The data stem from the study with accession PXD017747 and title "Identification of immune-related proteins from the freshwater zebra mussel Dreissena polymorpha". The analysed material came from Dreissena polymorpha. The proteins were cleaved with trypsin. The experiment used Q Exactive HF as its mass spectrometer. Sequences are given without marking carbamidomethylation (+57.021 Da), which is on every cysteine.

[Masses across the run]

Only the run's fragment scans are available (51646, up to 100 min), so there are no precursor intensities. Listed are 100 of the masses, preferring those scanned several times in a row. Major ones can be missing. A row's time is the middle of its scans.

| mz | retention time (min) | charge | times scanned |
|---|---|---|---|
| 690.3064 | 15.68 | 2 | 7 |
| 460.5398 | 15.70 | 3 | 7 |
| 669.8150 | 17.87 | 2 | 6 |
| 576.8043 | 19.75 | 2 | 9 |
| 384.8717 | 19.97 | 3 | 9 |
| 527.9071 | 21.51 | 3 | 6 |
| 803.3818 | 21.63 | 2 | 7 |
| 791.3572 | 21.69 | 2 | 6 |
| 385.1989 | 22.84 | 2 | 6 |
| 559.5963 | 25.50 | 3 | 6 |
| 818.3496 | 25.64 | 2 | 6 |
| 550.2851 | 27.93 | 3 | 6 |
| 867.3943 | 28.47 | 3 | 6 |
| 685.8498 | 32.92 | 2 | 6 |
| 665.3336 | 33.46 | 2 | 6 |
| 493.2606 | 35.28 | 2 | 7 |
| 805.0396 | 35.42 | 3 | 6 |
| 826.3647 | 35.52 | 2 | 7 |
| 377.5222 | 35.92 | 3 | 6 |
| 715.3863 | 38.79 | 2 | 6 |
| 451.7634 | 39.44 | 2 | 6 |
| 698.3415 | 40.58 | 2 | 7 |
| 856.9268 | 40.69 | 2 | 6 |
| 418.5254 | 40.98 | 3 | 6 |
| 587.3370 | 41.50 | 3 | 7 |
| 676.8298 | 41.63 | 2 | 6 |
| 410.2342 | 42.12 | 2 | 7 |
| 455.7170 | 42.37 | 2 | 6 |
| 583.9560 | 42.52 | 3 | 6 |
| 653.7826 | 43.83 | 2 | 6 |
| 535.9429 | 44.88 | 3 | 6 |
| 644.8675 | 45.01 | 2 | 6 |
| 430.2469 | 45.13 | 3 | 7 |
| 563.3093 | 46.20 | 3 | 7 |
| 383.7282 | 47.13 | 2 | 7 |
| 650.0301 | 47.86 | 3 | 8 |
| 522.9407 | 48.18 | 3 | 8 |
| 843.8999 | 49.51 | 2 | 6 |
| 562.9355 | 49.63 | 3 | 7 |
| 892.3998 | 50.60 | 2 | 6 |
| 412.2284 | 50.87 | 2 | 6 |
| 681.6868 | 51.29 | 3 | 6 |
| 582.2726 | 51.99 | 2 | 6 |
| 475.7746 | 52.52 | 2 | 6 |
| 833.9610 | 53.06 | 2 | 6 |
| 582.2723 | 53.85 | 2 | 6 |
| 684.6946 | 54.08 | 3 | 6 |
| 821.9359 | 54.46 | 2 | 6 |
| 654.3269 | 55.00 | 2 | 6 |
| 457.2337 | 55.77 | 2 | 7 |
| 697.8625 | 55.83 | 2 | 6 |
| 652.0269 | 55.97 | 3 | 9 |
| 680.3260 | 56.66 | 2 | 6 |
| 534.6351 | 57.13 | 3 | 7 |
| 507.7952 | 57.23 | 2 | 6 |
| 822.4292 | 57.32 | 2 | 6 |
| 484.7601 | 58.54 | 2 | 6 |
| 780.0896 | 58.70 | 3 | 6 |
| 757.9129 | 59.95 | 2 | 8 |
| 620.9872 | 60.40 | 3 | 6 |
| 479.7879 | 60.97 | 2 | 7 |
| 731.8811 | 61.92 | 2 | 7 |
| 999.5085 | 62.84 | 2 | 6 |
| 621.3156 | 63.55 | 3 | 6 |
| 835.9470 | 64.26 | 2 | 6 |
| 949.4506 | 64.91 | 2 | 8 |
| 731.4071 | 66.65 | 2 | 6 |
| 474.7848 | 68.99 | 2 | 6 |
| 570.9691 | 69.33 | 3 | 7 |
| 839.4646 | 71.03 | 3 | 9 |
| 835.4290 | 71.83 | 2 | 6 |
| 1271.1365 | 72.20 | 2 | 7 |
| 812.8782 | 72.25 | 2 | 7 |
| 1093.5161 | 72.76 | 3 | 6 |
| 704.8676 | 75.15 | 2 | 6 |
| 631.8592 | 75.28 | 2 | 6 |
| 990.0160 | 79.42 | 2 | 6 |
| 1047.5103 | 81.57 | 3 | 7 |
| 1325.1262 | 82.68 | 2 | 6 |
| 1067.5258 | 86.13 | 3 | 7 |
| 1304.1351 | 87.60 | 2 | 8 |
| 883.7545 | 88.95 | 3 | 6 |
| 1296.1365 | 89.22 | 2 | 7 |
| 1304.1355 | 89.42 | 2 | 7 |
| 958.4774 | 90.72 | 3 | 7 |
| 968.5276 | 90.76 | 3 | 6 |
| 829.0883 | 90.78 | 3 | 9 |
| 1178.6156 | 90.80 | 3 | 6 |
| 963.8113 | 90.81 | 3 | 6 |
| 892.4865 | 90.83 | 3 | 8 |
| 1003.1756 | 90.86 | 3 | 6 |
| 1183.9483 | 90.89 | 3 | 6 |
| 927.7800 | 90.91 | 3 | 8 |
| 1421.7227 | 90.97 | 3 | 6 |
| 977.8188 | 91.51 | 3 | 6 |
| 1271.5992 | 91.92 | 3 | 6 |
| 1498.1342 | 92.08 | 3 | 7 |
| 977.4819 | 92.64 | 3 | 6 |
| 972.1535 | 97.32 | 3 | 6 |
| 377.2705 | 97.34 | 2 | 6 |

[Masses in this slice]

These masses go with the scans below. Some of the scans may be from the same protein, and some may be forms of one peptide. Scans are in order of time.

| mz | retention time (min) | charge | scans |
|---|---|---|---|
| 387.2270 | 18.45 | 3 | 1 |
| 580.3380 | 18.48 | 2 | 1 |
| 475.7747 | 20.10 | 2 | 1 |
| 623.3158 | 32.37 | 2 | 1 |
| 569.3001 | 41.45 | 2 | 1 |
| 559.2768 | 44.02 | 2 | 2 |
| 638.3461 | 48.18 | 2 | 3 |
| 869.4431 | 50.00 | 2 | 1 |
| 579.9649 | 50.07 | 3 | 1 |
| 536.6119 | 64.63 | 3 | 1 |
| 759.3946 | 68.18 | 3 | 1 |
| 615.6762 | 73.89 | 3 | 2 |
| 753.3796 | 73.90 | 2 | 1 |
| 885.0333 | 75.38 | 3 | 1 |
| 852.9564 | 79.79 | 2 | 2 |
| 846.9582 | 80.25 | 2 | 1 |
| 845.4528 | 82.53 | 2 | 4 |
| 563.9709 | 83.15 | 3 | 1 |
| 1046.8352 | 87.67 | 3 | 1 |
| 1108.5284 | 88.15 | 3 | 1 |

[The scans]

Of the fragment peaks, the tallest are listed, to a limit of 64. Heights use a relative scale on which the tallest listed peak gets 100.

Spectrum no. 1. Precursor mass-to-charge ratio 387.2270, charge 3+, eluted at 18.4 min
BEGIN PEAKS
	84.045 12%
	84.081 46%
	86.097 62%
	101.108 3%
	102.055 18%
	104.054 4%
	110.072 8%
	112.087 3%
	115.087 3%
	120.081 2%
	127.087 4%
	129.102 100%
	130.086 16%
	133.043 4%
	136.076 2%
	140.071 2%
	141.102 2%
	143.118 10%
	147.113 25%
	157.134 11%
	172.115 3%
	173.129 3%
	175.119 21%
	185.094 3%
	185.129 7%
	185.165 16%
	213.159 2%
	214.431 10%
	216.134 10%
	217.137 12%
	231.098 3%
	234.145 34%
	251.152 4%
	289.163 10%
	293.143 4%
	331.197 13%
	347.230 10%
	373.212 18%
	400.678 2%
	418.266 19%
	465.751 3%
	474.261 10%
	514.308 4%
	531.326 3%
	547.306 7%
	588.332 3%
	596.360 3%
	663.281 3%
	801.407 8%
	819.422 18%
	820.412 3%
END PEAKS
Labelled peaks:
ion	m/z
y1	147.113
y2	234.145
y3	347.230
y4	418.266
y5	547.306
y8	819.422
y9++	474.261
b2	213.159
y1-H2O	129.102
y1-NH3	130.086
y2-H2O	216.134
y8-H2O	801.407
y9-NH3++	465.751
a2	185.165
immonium E-H2O	84.045
immonium K-NH3	84.081
immonium L/I	86.097
immonium K	101.108
immonium E	102.055
Putative peptide: VLKGNTEALSK
Assignment confidence: 0.99

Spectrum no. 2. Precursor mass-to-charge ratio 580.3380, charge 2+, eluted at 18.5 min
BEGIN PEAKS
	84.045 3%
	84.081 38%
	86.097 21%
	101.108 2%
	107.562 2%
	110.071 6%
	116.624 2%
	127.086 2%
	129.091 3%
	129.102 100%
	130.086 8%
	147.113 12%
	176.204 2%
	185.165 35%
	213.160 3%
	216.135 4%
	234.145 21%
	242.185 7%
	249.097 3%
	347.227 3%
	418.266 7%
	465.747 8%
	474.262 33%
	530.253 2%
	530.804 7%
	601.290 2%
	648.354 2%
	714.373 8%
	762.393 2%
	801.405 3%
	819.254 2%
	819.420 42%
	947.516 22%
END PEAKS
Same neutral mass as scan 1, in a different charge state and at about the same time. Recurring here: scan 1's b2, y1, y2, y3, y4, y8 and y9++.
Labelled peaks:
ion	m/z
y1	147.113
y2	234.145
y3	347.227
y4	418.266
y6	648.354
y7	762.393
y8	819.420
y9	947.516
y9++	474.262
y10++	530.804
b2	213.160
y1-H2O	129.102
y1-NH3	130.086
y2-H2O	216.135
y8-H2O	801.405
y9-NH3++	465.747
a2	185.165
internal LK	242.185
immonium E-H2O	84.045
immonium K-NH3	84.081
immonium L/I	86.097
immonium K	101.108
Putative peptide: VLKGNTEALSK
Assignment confidence: 0.99

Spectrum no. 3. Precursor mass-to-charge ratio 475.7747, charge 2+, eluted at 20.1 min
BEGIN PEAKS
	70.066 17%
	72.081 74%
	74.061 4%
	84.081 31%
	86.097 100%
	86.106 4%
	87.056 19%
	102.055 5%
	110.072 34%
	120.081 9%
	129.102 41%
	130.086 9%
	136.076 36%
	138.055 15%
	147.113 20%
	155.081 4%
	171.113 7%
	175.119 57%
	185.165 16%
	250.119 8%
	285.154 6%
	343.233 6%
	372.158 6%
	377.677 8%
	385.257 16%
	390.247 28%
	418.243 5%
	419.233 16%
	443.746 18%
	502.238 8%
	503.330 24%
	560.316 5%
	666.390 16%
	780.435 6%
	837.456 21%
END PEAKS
Labelled peaks:
ion	m/z
y1	175.119
y3	390.247
y4	503.330
y5	666.390
y6	780.435
y7	837.456
y7++	419.233
b2	171.113
b3	285.154
immonium K-NH3	84.081
immonium L/I	86.097
immonium N	87.056
immonium Y	136.076
Putative peptide: LGNYISKR
Assignment confidence: 0.99

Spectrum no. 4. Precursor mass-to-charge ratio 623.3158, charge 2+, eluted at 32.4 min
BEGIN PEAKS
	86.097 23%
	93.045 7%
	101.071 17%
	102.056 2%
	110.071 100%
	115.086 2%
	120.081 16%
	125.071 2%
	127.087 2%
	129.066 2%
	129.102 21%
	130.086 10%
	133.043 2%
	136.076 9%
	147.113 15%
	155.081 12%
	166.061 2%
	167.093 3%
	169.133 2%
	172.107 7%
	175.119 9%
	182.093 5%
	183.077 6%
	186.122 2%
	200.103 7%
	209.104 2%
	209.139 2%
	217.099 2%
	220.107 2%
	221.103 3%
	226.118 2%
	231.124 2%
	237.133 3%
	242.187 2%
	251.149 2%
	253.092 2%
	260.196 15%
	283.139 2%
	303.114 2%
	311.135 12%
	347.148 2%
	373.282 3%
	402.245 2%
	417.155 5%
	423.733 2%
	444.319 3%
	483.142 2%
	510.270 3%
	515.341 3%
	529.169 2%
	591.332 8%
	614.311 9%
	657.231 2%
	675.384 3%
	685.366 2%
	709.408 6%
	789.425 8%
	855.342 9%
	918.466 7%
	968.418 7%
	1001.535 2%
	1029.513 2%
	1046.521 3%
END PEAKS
Labelled peaks:
ion	m/z
y1	147.113
y2	260.196
y3	373.282
y4	444.319
y6	675.384
y7	789.425
y8	918.466
y9	1046.521
b2	200.103
y1-H2O	129.102
y1-NH3	130.086
y2-H2O	242.187
y9-NH3	1029.513
b2-H2O	182.093
b2-NH3	183.077
b3-NH3	311.135
b8-H2O	855.342
b9-H2O	968.418
a1	101.071
a2	172.107
prec-H2O++	614.311
internal CAA	303.114
internal NCAA	417.155
immonium L/I	86.097
immonium E	102.056
immonium C(cam)	133.043
Putative peptide: QAQENCAAILK
Assignment confidence: 0.99

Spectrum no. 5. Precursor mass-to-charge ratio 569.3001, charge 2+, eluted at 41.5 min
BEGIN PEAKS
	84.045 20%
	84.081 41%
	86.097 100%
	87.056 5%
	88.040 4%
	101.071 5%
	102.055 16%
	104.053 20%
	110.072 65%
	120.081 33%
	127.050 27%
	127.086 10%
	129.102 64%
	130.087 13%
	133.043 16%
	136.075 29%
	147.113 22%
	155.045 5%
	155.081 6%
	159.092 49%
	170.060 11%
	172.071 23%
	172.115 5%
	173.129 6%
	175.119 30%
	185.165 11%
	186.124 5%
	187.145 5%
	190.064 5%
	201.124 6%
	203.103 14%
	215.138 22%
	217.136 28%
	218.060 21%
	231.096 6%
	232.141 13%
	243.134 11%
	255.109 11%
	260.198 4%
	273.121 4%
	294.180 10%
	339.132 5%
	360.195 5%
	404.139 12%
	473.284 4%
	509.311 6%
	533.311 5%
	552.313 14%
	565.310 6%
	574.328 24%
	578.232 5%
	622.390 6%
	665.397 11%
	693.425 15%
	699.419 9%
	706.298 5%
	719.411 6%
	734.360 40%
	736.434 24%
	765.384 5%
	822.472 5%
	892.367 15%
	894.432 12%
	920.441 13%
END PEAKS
Labelled peaks:
ion	m/z
y1	147.113
y2	294.180
y4	552.313
y5	665.397
y6	736.434
b2	172.071
b3	273.121
y1-H2O	129.102
y1-NH3	130.087
y6-NH3	719.411
b2-NH3	155.045
b3-H2O	255.109
immonium E-H2O	84.045
immonium K-NH3	84.081
immonium L/I	86.097
immonium N	87.056
immonium E	102.055
immonium F	120.081
Putative peptide: GNTEALSK[Carbamyl]FK
Assignment confidence: 0.90

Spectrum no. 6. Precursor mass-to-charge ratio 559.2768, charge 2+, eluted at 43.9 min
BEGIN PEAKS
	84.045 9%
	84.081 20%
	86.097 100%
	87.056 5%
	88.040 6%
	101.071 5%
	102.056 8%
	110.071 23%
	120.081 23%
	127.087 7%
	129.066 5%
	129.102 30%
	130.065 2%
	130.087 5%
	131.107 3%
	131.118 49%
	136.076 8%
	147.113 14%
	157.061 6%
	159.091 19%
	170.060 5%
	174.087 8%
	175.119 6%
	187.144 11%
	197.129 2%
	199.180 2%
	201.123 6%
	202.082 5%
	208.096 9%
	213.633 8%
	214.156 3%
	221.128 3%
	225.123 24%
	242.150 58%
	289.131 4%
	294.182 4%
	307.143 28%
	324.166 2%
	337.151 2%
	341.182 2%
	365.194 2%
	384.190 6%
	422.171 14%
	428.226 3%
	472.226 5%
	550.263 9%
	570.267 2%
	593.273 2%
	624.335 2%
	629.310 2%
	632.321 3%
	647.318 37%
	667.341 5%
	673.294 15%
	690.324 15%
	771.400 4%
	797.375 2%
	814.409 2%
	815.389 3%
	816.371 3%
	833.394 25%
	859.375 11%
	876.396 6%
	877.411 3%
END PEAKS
Labelled peaks:
ion	m/z
y1	147.113
y2	307.143
y3	422.171
y4	593.273
y5	690.324
y6	876.396
b2	242.150
b3	428.226
y1-H2O	129.102
y1-NH3	130.087
y2-H2O	289.131
y5-NH3	673.294
y5-NH3++	337.151
y6-NH3	859.375
b2-NH3	225.123
a2	214.156
internal PK[Carbamyl]D	384.190
internal WPK[Carbamyl]D	570.267
immonium Q-NH3	84.045
immonium K-NH3	84.081
immonium L/I	86.097
immonium D	88.040
immonium Q	101.071
immonium W	159.091
Putative peptide: LQWPK[Carbamyl]DCK
Assignment confidence: 0.80
Competing matches: another sequence or form (prob. 0.20)

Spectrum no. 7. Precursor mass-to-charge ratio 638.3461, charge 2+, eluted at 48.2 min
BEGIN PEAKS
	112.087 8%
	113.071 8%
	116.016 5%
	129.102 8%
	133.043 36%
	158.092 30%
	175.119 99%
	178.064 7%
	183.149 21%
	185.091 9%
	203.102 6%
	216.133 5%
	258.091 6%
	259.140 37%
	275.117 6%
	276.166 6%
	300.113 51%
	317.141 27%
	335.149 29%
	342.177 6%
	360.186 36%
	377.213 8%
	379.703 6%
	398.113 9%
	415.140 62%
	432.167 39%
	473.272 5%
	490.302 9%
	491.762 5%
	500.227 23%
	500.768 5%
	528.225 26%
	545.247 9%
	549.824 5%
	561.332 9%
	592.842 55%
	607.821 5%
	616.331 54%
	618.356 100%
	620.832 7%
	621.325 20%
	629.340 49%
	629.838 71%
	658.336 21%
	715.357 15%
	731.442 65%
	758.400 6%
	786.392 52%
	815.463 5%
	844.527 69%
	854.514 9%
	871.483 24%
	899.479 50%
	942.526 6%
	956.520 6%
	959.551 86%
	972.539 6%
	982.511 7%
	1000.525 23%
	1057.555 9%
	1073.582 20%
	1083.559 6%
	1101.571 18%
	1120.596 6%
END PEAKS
Labelled peaks:
ion	m/z
y1	175.119
y2	276.166
y3	377.213
y4	490.302
y5	561.332
y6	618.356
y7	731.442
y8	844.527
y9	959.551
b2	317.141
b3	432.167
b4	545.247
b5	658.336
b6	715.357
b7	786.392
b8	899.479
b9	1000.525
b9++	500.768
b10	1101.571
y1-NH3	158.092
y2-NH3	259.140
y3-NH3	360.186
y4-NH3	473.272
y9-NH3	942.526
y10-NH3++	549.824
b2-NH3	300.113
b3-NH3	415.140
b4-NH3	528.225
b9-H2O	982.511
b9-H2O++	491.762
b10-H2O	1083.559
a1	133.043
a7	758.400
a8	871.483
a10	1073.582
prec-H2O++	629.340
prec-NH3++	629.838
internal TT-H2O	185.091
internal TT	203.102
immonium R-NH3	112.087
Putative peptide: CRDIIGALTTR
Assignment confidence: 0.99

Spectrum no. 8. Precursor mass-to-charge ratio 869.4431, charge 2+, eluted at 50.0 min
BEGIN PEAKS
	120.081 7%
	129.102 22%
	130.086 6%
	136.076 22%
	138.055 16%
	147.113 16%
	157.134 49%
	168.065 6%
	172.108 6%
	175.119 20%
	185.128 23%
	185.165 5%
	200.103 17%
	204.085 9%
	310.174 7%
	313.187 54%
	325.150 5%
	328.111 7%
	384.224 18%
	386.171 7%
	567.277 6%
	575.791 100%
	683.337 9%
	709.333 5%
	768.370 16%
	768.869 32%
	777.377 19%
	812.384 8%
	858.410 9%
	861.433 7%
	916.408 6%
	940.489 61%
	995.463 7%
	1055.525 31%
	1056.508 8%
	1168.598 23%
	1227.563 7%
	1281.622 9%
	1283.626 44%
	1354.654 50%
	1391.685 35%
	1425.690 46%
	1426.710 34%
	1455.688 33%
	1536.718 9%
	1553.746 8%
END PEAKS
Labelled peaks:
ion	m/z
y1	147.113
y2	310.174
y5	683.337
y7	940.489
y8	1055.525
y9	1168.598
y10	1283.626
y11	1354.654
y12	1425.690
y13	1553.746
y13++	777.377
b2	185.128
b3	313.187
b4	384.224
y1-H2O	129.102
y1-NH3	130.086
y9-H2O++	575.791
y13-NH3	1536.718
y13-H2O++	768.370
y13-NH3++	768.869
a2	157.134
internal QA-CO	172.108
internal QA	200.103
immonium F	120.081
immonium Y	136.076
Putative peptide: AIQAADIDTRPEFYK
Assignment confidence: 0.99

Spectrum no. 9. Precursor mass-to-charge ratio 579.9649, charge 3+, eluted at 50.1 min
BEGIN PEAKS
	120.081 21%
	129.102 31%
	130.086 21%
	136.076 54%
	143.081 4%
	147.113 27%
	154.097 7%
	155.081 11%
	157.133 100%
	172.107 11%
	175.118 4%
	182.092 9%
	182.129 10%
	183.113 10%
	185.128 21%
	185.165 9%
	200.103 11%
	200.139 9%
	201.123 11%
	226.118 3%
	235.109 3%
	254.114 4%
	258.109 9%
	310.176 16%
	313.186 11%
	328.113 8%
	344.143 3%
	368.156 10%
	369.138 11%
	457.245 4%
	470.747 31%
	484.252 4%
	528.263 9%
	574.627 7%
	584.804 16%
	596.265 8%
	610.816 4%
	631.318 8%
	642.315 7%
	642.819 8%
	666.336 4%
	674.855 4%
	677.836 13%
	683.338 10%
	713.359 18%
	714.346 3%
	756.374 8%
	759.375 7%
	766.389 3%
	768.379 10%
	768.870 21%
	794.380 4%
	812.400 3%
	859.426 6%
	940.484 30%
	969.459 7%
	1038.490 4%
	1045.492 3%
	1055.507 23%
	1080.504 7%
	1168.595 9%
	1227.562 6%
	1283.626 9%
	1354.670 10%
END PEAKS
The same neutral mass as scan 8, in a different charge state and at about the same time. Recurring here: scan 8's y1, y2, y5, y7, y8, y9, y10 and y11.
Labelled peaks:
ion	m/z
y1	147.113
y2	310.176
y3	457.245
y5	683.338
y7	940.484
y7++	470.747
y8	1055.507
y8++	528.263
y9	1168.595
y9++	584.804
y10	1283.626
y10++	642.315
y11	1354.670
y11++	677.836
y12++	713.359
b2	185.128
b3	313.186
y1-H2O	129.102
y1-NH3	130.086
y8-NH3	1038.490
y13-H2O++	768.379
y13-NH3++	768.870
b7-NH3	666.336
a2	157.133
internal AA	143.081
internal QA-CO	172.107
internal QA	200.103
internal AAD	258.109
internal DID	344.143
internal TRPE	484.252
immonium F	120.081
immonium Y	136.076
y10++ M+1	642.819
Putative peptide: AIQAADIDTRPEFYK
Assignment confidence: 0.99

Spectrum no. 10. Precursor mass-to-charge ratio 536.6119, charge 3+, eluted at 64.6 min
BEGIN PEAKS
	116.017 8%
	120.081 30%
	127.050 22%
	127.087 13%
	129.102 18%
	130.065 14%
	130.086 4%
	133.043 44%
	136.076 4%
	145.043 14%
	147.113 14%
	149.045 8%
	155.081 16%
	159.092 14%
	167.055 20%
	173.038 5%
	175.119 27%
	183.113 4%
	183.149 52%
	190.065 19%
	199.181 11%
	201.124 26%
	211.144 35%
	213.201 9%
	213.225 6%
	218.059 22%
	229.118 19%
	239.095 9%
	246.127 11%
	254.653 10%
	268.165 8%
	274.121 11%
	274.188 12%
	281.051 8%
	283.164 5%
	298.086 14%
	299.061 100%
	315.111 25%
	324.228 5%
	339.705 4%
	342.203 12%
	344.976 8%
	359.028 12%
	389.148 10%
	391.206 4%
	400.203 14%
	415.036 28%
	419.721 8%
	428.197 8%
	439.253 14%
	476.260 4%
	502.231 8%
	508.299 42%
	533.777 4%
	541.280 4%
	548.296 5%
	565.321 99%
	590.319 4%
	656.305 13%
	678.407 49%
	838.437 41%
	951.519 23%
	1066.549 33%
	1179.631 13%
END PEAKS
Labelled peaks: -
Putative peptide: no reliable match

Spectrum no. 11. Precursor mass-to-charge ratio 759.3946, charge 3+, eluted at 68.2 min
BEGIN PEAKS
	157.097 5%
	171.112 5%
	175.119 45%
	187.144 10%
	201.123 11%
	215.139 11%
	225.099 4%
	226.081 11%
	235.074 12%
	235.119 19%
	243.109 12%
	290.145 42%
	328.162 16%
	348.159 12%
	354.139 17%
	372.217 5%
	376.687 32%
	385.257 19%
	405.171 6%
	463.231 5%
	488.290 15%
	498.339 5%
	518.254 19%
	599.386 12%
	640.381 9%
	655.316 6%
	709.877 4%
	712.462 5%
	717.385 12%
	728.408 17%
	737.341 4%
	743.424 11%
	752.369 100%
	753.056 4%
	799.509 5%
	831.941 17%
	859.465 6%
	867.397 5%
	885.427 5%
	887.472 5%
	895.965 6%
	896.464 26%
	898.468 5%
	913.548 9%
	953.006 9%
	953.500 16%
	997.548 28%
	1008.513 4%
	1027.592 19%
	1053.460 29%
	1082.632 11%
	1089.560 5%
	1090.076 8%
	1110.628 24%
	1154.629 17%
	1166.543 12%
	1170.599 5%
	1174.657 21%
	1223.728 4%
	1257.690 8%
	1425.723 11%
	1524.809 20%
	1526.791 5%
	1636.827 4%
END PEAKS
Labelled peaks:
ion	m/z
y1	175.119
y2	290.145
y3	405.171
y4	518.254
y5	655.316
y5++	328.162
y6	752.369
y6++	376.687
y7	867.397
y9	1053.460
y10	1166.543
y16++	953.500
b2	157.097
b6	640.381
b9	997.548
b10	1110.628
b11	1223.728
b14	1524.809
a10	1082.632
internal LG	171.112
internal PH	235.119
internal DPHL	463.231
Putative peptide: VGVDIRPPYILGEDPHLDDR
Assignment confidence: 0.99

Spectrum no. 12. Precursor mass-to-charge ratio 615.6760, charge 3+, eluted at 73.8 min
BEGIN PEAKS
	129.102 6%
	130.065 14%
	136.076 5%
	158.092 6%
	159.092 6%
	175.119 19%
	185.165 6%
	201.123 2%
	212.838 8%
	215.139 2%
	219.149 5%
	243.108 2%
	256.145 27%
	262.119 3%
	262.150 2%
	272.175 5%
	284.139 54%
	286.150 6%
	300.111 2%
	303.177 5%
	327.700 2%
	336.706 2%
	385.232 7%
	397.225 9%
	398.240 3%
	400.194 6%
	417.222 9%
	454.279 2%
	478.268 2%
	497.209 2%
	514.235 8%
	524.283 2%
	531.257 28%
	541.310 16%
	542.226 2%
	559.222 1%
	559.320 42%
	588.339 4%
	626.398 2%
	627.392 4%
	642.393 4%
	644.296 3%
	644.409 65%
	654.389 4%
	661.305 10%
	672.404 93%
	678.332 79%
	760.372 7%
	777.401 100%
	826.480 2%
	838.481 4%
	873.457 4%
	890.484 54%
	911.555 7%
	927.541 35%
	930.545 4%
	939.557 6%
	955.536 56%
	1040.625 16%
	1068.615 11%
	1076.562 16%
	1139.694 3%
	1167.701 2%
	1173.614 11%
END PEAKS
Labelled peaks:
ion	m/z
y1	175.119
y2	303.177
y3	417.222
y5	678.332
y6	777.401
y7	890.484
y8	1076.562
y9	1173.614
b5	559.320
b6	672.404
b6++	336.706
b7++	385.232
b8	955.536
b8++	478.268
b9	1068.615
y1-NH3	158.092
y2-NH3	286.150
y3-NH3	400.194
y4-NH3	514.235
y5-NH3	661.305
y6-NH3	760.372
y7-NH3	873.457
b4-H2O	454.279
b5-H2O	541.310
b6-H2O	654.389
b6-H2O++	327.700
a6	644.409
a8	927.541
a9	1040.625
internal SI	201.123
internal TI	215.139
internal NQ	243.108
internal PW-CO	256.145
internal FN	262.119
internal PW	284.139
internal IPW	397.225
immonium W	159.092
Putative peptide: RTITSIPWIVFNNQR
Assignment confidence: 0.99

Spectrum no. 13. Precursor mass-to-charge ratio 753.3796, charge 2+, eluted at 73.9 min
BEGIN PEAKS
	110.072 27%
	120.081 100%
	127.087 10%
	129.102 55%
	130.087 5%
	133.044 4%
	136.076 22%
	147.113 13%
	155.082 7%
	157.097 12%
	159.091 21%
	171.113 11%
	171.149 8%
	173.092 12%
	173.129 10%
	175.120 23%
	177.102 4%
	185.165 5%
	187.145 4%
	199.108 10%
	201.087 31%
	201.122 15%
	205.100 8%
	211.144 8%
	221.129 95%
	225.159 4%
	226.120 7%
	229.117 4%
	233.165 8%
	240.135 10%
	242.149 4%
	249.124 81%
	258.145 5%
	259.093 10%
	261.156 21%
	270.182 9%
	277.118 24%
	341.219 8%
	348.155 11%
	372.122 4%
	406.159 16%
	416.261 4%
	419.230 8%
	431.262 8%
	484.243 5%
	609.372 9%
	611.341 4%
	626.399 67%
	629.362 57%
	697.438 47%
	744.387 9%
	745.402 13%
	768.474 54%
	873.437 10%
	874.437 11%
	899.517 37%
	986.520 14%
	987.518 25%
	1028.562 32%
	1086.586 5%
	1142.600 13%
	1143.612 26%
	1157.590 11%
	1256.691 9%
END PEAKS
Labelled peaks:
ion	m/z
y1	175.120
y3	416.261
y5	626.399
y6	697.438
y7	768.474
y8	899.517
y9	1028.562
y10	1157.590
b2	201.087
b3	348.155
y5-NH3	609.372
a2	173.092
internal AAP	240.135
internal EFE	406.159
immonium F	120.081
Putative peptide: AEFEEMAAPLLQR via the M+1 peak
Assignment confidence: 0.99

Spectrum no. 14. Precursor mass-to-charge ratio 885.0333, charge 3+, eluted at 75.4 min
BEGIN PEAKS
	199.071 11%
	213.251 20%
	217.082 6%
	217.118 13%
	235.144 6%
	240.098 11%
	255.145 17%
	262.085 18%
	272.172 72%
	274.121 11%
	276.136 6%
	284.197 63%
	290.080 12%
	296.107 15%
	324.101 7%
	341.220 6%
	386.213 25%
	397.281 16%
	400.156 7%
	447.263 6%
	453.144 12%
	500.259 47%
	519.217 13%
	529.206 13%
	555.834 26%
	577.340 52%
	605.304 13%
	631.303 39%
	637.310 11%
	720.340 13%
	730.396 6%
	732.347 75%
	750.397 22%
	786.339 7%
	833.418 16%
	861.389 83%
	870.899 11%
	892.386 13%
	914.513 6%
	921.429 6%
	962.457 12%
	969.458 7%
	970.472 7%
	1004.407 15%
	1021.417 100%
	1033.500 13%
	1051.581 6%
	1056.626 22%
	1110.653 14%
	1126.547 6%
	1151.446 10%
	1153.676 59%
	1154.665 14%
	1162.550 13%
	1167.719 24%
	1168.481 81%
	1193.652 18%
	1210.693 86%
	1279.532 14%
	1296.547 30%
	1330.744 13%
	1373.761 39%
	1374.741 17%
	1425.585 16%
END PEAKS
Labelled peaks:
ion	m/z
y2	272.172
y3	386.213
y4	500.259
y5	631.303
y6	732.347
y7	861.389
y8	1021.417
y9	1168.481
y10	1296.547
y11	1425.585
y2-NH3	255.145
y8-NH3	1004.407
y9-NH3	1151.446
y10-NH3	1279.532
b4-H2O	400.156
b5-H2O	529.206
b8-H2O	786.339
internal TC	262.085
internal SW	274.121
internal QF	276.136
internal CE	290.080
internal CY-CO	296.107
internal CY	324.101
internal CYE	453.144
Putative peptide: GSSWEGSLTCYEQFCETMNNPR
Assignment confidence: 0.90

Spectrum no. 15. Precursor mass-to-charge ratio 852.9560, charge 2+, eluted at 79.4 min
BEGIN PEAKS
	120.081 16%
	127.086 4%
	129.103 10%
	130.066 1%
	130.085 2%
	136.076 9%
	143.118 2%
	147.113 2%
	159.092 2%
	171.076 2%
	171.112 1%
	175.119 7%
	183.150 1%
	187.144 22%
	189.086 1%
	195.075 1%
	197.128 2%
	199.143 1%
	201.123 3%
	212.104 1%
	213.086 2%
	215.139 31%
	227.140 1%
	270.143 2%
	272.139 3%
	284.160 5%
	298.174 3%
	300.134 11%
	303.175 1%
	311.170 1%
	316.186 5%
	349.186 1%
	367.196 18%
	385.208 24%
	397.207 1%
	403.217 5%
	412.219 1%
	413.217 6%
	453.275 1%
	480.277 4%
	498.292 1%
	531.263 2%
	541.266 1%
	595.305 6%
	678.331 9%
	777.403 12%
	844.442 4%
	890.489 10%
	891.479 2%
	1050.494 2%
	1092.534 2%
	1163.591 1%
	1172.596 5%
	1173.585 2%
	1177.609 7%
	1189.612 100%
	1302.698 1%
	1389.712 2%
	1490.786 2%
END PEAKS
Relative to scan 12, the neutral mass is about 140.11 Da lighter. Shared peaks include that scan's y1, y2, y5, y6 and y7.
Labelled peaks:
ion	m/z
y1	175.119
y2	303.175
y4	531.263
y5	678.331
y6	777.403
y7	890.489
y9	1189.612
y9++	595.305
y10	1302.698
y11	1389.712
y12	1490.786
b2	215.139
b3	316.186
b4	403.217
y9-NH3	1172.596
b2-H2O	197.128
b3-H2O	298.174
b4-H2O	385.208
b5-H2O	498.292
a2	187.144
prec-NH3++	844.442
internal TS-H2O	171.076
internal TS	189.086
internal SI	201.123
internal PW[Oxidation]-CO	272.139
internal PW[Oxidation]	300.134
internal IPW[Oxidation]	413.217
immonium F	120.081
immonium W	159.092
Putative peptide: TITSIPW[Oxidation]IVFNNQR
Assignment confidence: 0.65
Competing matches: TITSIP[Oxidation]WIVFNNQR (prob. 0.10); another sequence or form (prob. 0.25)
Positional isomers that this scan does not fully resolve.

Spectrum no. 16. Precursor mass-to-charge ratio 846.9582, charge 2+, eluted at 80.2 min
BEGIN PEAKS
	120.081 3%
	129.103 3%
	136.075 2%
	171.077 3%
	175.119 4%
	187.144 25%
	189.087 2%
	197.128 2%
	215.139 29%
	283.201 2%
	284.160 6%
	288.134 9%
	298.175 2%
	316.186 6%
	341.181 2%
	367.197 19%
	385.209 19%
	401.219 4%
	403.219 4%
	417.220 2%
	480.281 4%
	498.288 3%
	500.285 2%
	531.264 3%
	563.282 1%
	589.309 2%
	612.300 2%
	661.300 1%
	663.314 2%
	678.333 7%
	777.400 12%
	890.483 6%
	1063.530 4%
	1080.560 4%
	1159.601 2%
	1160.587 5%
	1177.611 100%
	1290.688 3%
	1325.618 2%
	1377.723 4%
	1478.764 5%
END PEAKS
Compared with scan 12, the neutral mass is about 152.10 Da lighter. Shared peaks include that scan's y1, y3, y5, y6 and y7.
Labelled peaks:
ion	m/z
y1	175.119
y3	417.220
y4	531.264
y5	678.333
y6	777.400
y7	890.483
y8	1080.560
y9	1177.611
y9++	589.309
y10	1290.688
y11	1377.723
y12	1478.764
b2	215.139
b3	316.186
b4	403.219
y5-NH3	661.300
y8-NH3	1063.530
y9-NH3	1160.587
b2-H2O	197.128
b3-H2O	298.175
b4-H2O	385.209
b5-H2O	498.288
a2	187.144
internal TS-H2O	171.077
internal TS	189.087
internal PW[Trp->Kynurenin]	288.134
internal IPW[Trp->Kynurenin]	401.219
internal PW[Trp->Kynurenin]IV	500.285
immonium F	120.081
Putative peptide: TITSIPW[Trp->Kynurenin]IVFNNQR
Assignment confidence: 0.90

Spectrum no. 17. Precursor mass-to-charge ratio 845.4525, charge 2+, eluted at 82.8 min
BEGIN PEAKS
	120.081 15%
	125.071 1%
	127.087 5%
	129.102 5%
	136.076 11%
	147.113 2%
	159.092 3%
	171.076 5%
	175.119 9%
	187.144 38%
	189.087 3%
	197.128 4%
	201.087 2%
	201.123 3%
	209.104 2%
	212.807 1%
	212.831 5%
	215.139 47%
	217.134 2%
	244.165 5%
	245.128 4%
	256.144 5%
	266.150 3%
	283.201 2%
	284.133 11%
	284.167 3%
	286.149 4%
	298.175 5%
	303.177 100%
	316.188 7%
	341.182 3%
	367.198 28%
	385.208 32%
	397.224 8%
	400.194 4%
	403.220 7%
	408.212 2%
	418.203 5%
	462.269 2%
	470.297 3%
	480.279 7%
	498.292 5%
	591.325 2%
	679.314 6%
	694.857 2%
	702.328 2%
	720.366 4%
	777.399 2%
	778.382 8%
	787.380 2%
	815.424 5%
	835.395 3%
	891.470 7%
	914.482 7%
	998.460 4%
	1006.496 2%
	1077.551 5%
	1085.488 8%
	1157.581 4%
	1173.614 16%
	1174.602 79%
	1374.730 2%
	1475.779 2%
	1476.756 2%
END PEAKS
Relative to scan 16, the neutral mass is about 3.01 Da lighter. Recurring here: scan 16's b2, b3, b4 and y1. Moved by the same mass: scan 16's y8 to 1077.551, y9 to 1174.602, y11 to 1374.730, y12 to 1475.779.
Labelled peaks:
ion	m/z
y1	175.119
y2	303.177
y3	418.203
y5	679.314
y6	778.382
y7	891.470
y8	1077.551
y9	1174.602
y11	1374.730
y12	1475.779
b2	215.139
b3	316.188
b4	403.220
y2-NH3	286.149
y3-H2O	400.194
y9-NH3	1157.581
b2-H2O	197.128
b3-H2O	298.175
b4-H2O	385.208
b5-H2O	498.292
a2	187.144
internal TS-H2O	171.076
internal TS	189.087
internal SI	201.123
internal IPW	397.224
immonium F	120.081
immonium W	159.092
Putative peptide: TITSIPWIVFNN[Deamidated]QR
Assignment confidence: 0.98

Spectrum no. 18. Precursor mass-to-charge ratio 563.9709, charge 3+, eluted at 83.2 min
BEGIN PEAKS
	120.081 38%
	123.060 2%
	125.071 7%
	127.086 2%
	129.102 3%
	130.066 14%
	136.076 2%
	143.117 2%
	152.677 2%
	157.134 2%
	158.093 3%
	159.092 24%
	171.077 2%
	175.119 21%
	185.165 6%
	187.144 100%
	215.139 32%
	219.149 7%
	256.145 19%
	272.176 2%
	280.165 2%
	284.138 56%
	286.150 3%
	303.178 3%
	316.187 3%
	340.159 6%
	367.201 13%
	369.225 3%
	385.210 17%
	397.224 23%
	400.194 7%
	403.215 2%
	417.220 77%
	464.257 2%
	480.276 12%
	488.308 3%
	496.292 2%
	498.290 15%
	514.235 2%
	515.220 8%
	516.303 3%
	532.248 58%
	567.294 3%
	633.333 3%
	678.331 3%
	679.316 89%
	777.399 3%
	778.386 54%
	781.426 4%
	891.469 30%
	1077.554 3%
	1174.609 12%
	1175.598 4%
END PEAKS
The same neutral mass as scan 17, in a different charge state and at about the same time. A modification may sit on another residue here, which would move the fragments between the two sites. Recurring here: that scan's b4, y1, y2, y5, y6, y7, y8 and y9.
Labelled peaks:
ion	m/z
y1	175.119
y2	303.178
y3	417.220
y4	532.248
y5	679.316
y5++	340.159
y6	778.386
y7	891.469
y8	1077.554
y9	1174.609
b2	215.139
b3	316.187
b4	403.215
b5	516.303
y1-NH3	158.093
y2-NH3	286.150
y3-NH3	400.194
y4-H2O	514.235
y4-NH3	515.220
b4-H2O	385.210
b5-H2O	498.290
b7-H2O	781.426
a2	187.144
a5	488.308
internal PW-CO	256.145
internal PW	284.138
internal IPW	397.224
internal PWIV	496.292
immonium F	120.081
immonium W	159.092
Putative peptide: TITSIPWIVFN[Deamidated]NQR
Assignment confidence: 0.99

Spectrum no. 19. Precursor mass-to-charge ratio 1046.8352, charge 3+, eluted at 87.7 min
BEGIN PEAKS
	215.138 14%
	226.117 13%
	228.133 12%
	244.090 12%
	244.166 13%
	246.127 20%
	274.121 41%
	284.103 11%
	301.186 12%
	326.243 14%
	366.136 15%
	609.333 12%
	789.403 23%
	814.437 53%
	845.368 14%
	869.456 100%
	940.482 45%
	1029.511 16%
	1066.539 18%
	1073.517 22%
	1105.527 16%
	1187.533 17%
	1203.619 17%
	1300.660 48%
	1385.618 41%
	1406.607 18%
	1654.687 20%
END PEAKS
Labelled peaks: -
Putative peptide: none found

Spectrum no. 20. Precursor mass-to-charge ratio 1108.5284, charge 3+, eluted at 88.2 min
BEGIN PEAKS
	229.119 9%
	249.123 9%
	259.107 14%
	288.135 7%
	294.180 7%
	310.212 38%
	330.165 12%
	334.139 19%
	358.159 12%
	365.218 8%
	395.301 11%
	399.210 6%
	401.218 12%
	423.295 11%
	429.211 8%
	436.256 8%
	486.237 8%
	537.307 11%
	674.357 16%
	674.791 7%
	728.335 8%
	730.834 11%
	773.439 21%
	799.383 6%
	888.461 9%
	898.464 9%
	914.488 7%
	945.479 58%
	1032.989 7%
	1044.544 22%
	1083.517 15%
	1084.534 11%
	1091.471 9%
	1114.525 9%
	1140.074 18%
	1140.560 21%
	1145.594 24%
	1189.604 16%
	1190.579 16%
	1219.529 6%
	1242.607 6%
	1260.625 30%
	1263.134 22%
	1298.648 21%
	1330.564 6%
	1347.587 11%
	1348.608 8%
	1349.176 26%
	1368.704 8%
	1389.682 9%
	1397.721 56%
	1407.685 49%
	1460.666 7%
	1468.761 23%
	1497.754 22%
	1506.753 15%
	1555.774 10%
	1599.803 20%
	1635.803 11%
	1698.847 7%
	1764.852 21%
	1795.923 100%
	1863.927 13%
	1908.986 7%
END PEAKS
Labelled peaks:
ion	m/z
y2	294.180
y3	365.218
y4	436.256
y5	537.307
y6	674.357
y7	773.439
y8	888.461
y9	945.479
y10	1044.544
y11	1145.594
y12	1260.625
y13	1407.685
y14	1506.753
y15	1635.803
y16	1764.852
y17	1863.927
b3	334.139
b11	1091.471
b12	1219.529
b13	1347.587
b14	1460.666
y12-H2O	1242.607
y13-H2O	1389.682
b2-H2O	259.107
b4-H2O	429.211
b5-H2O	486.237
b8-H2O	728.335
b13-NH3	1330.564
a2	249.123
internal VE	229.119
internal VEE	358.159
Putative peptide: EFGLGGQGSEEQQLVEEVFDTVGDVHTAAFK
Assignment confidence: 0.99

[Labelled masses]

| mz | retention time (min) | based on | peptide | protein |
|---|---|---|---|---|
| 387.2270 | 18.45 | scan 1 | VLKGNTEALSK | Actin-related protein 2 (A0A9D3Z2V3) |
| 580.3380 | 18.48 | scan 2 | VLKGNTEALSK | Actin-related protein 2 (A0A9D3Z2V3) |
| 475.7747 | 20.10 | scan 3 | LGNYISKR | GST N-terminal domain-containing protein (A0A9D4MRC7) |
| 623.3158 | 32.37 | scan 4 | QAQENCAAILK | Formimidoyltransferase-cyclodeaminase (A0A9D3YTN5) |
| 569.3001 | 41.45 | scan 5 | GNTEALSK[Carbamyl]FK | Actin-related protein 2 (A0A9D3Z2V3) |
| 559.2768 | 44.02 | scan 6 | LQWPK[Carbamyl]DCK (uncertain) | Uncharacterized protein (A0A9D4MFQ2), if the peptide is right |
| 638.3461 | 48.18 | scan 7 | CRDIIGALTTR | Uncharacterized protein (A0A9D4MFQ2) |
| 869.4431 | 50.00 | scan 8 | AIQAADIDTRPEFYK | Actin-related protein 2 (A0A9D3Z2V3) |
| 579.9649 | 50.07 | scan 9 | AIQAADIDTRPEFYK | Actin-related protein 2 (A0A9D3Z2V3) |
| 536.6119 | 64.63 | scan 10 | no label | - |
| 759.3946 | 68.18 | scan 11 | VGVDIRPPYILGEDPHLDDR | Laminin G domain-containing protein (A0A9D4CDQ0) |
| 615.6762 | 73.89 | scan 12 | RTITSIPWIVFNNQR | Uncharacterized protein (A0A9D4MFQ2) |
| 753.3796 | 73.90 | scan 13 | AEFEEMAAPLLQR via the M+1 peak | Uncharacterized protein (A0A9D4KHY8) |
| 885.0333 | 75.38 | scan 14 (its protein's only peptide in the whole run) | GSSWEGSLTCYEQFCETMNNPR | Sushi domain-containing protein (A0A9D4HCE4) (rests on one peptide) |
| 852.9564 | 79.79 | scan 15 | TITSIPW[Oxidation]IVFNNQR (uncertain) | Uncharacterized protein (A0A9D4MFQ2), if the peptide is right |
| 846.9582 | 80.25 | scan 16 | TITSIPW[Trp->Kynurenin]IVFNNQR | Uncharacterized protein (A0A9D4MFQ2) |
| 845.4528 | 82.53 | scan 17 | TITSIPWIVFNN[Deamidated]QR | Uncharacterized protein (A0A9D4MFQ2) |
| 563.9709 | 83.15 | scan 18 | TITSIPWIVFN[Deamidated]NQR | Uncharacterized protein (A0A9D4MFQ2) |
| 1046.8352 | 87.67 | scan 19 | no label | - |
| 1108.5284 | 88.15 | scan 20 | EFGLGGQGSEEQQLVEEVFDTVGDVHTAAFK | GST N-terminal domain-containing protein (A0A9D4MRC7) |

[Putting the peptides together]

- Scans 1, 2, 5, 8 and 9: 3 peptides of Actin-related protein 2 (DPMN_071390, A0A9D3Z2V3). These scans cover residues 285-299 and 329-341 of its 394 residues.
- Scans 3 and 20: 2 peptides of GST N-terminal domain-containing protein (DPMN_005030, A0A9D4MRC7). These scans cover residues 78-108 and 133-140 of its 173 residues.
- Scans 7, 12, 16, 17 and 18: 3 peptides of Uncharacterized protein (DPMN_037633, A0A9D4MFQ2). These scans cover residues 77-102 of its 134 residues. Scans 6 and 15 may belong here too.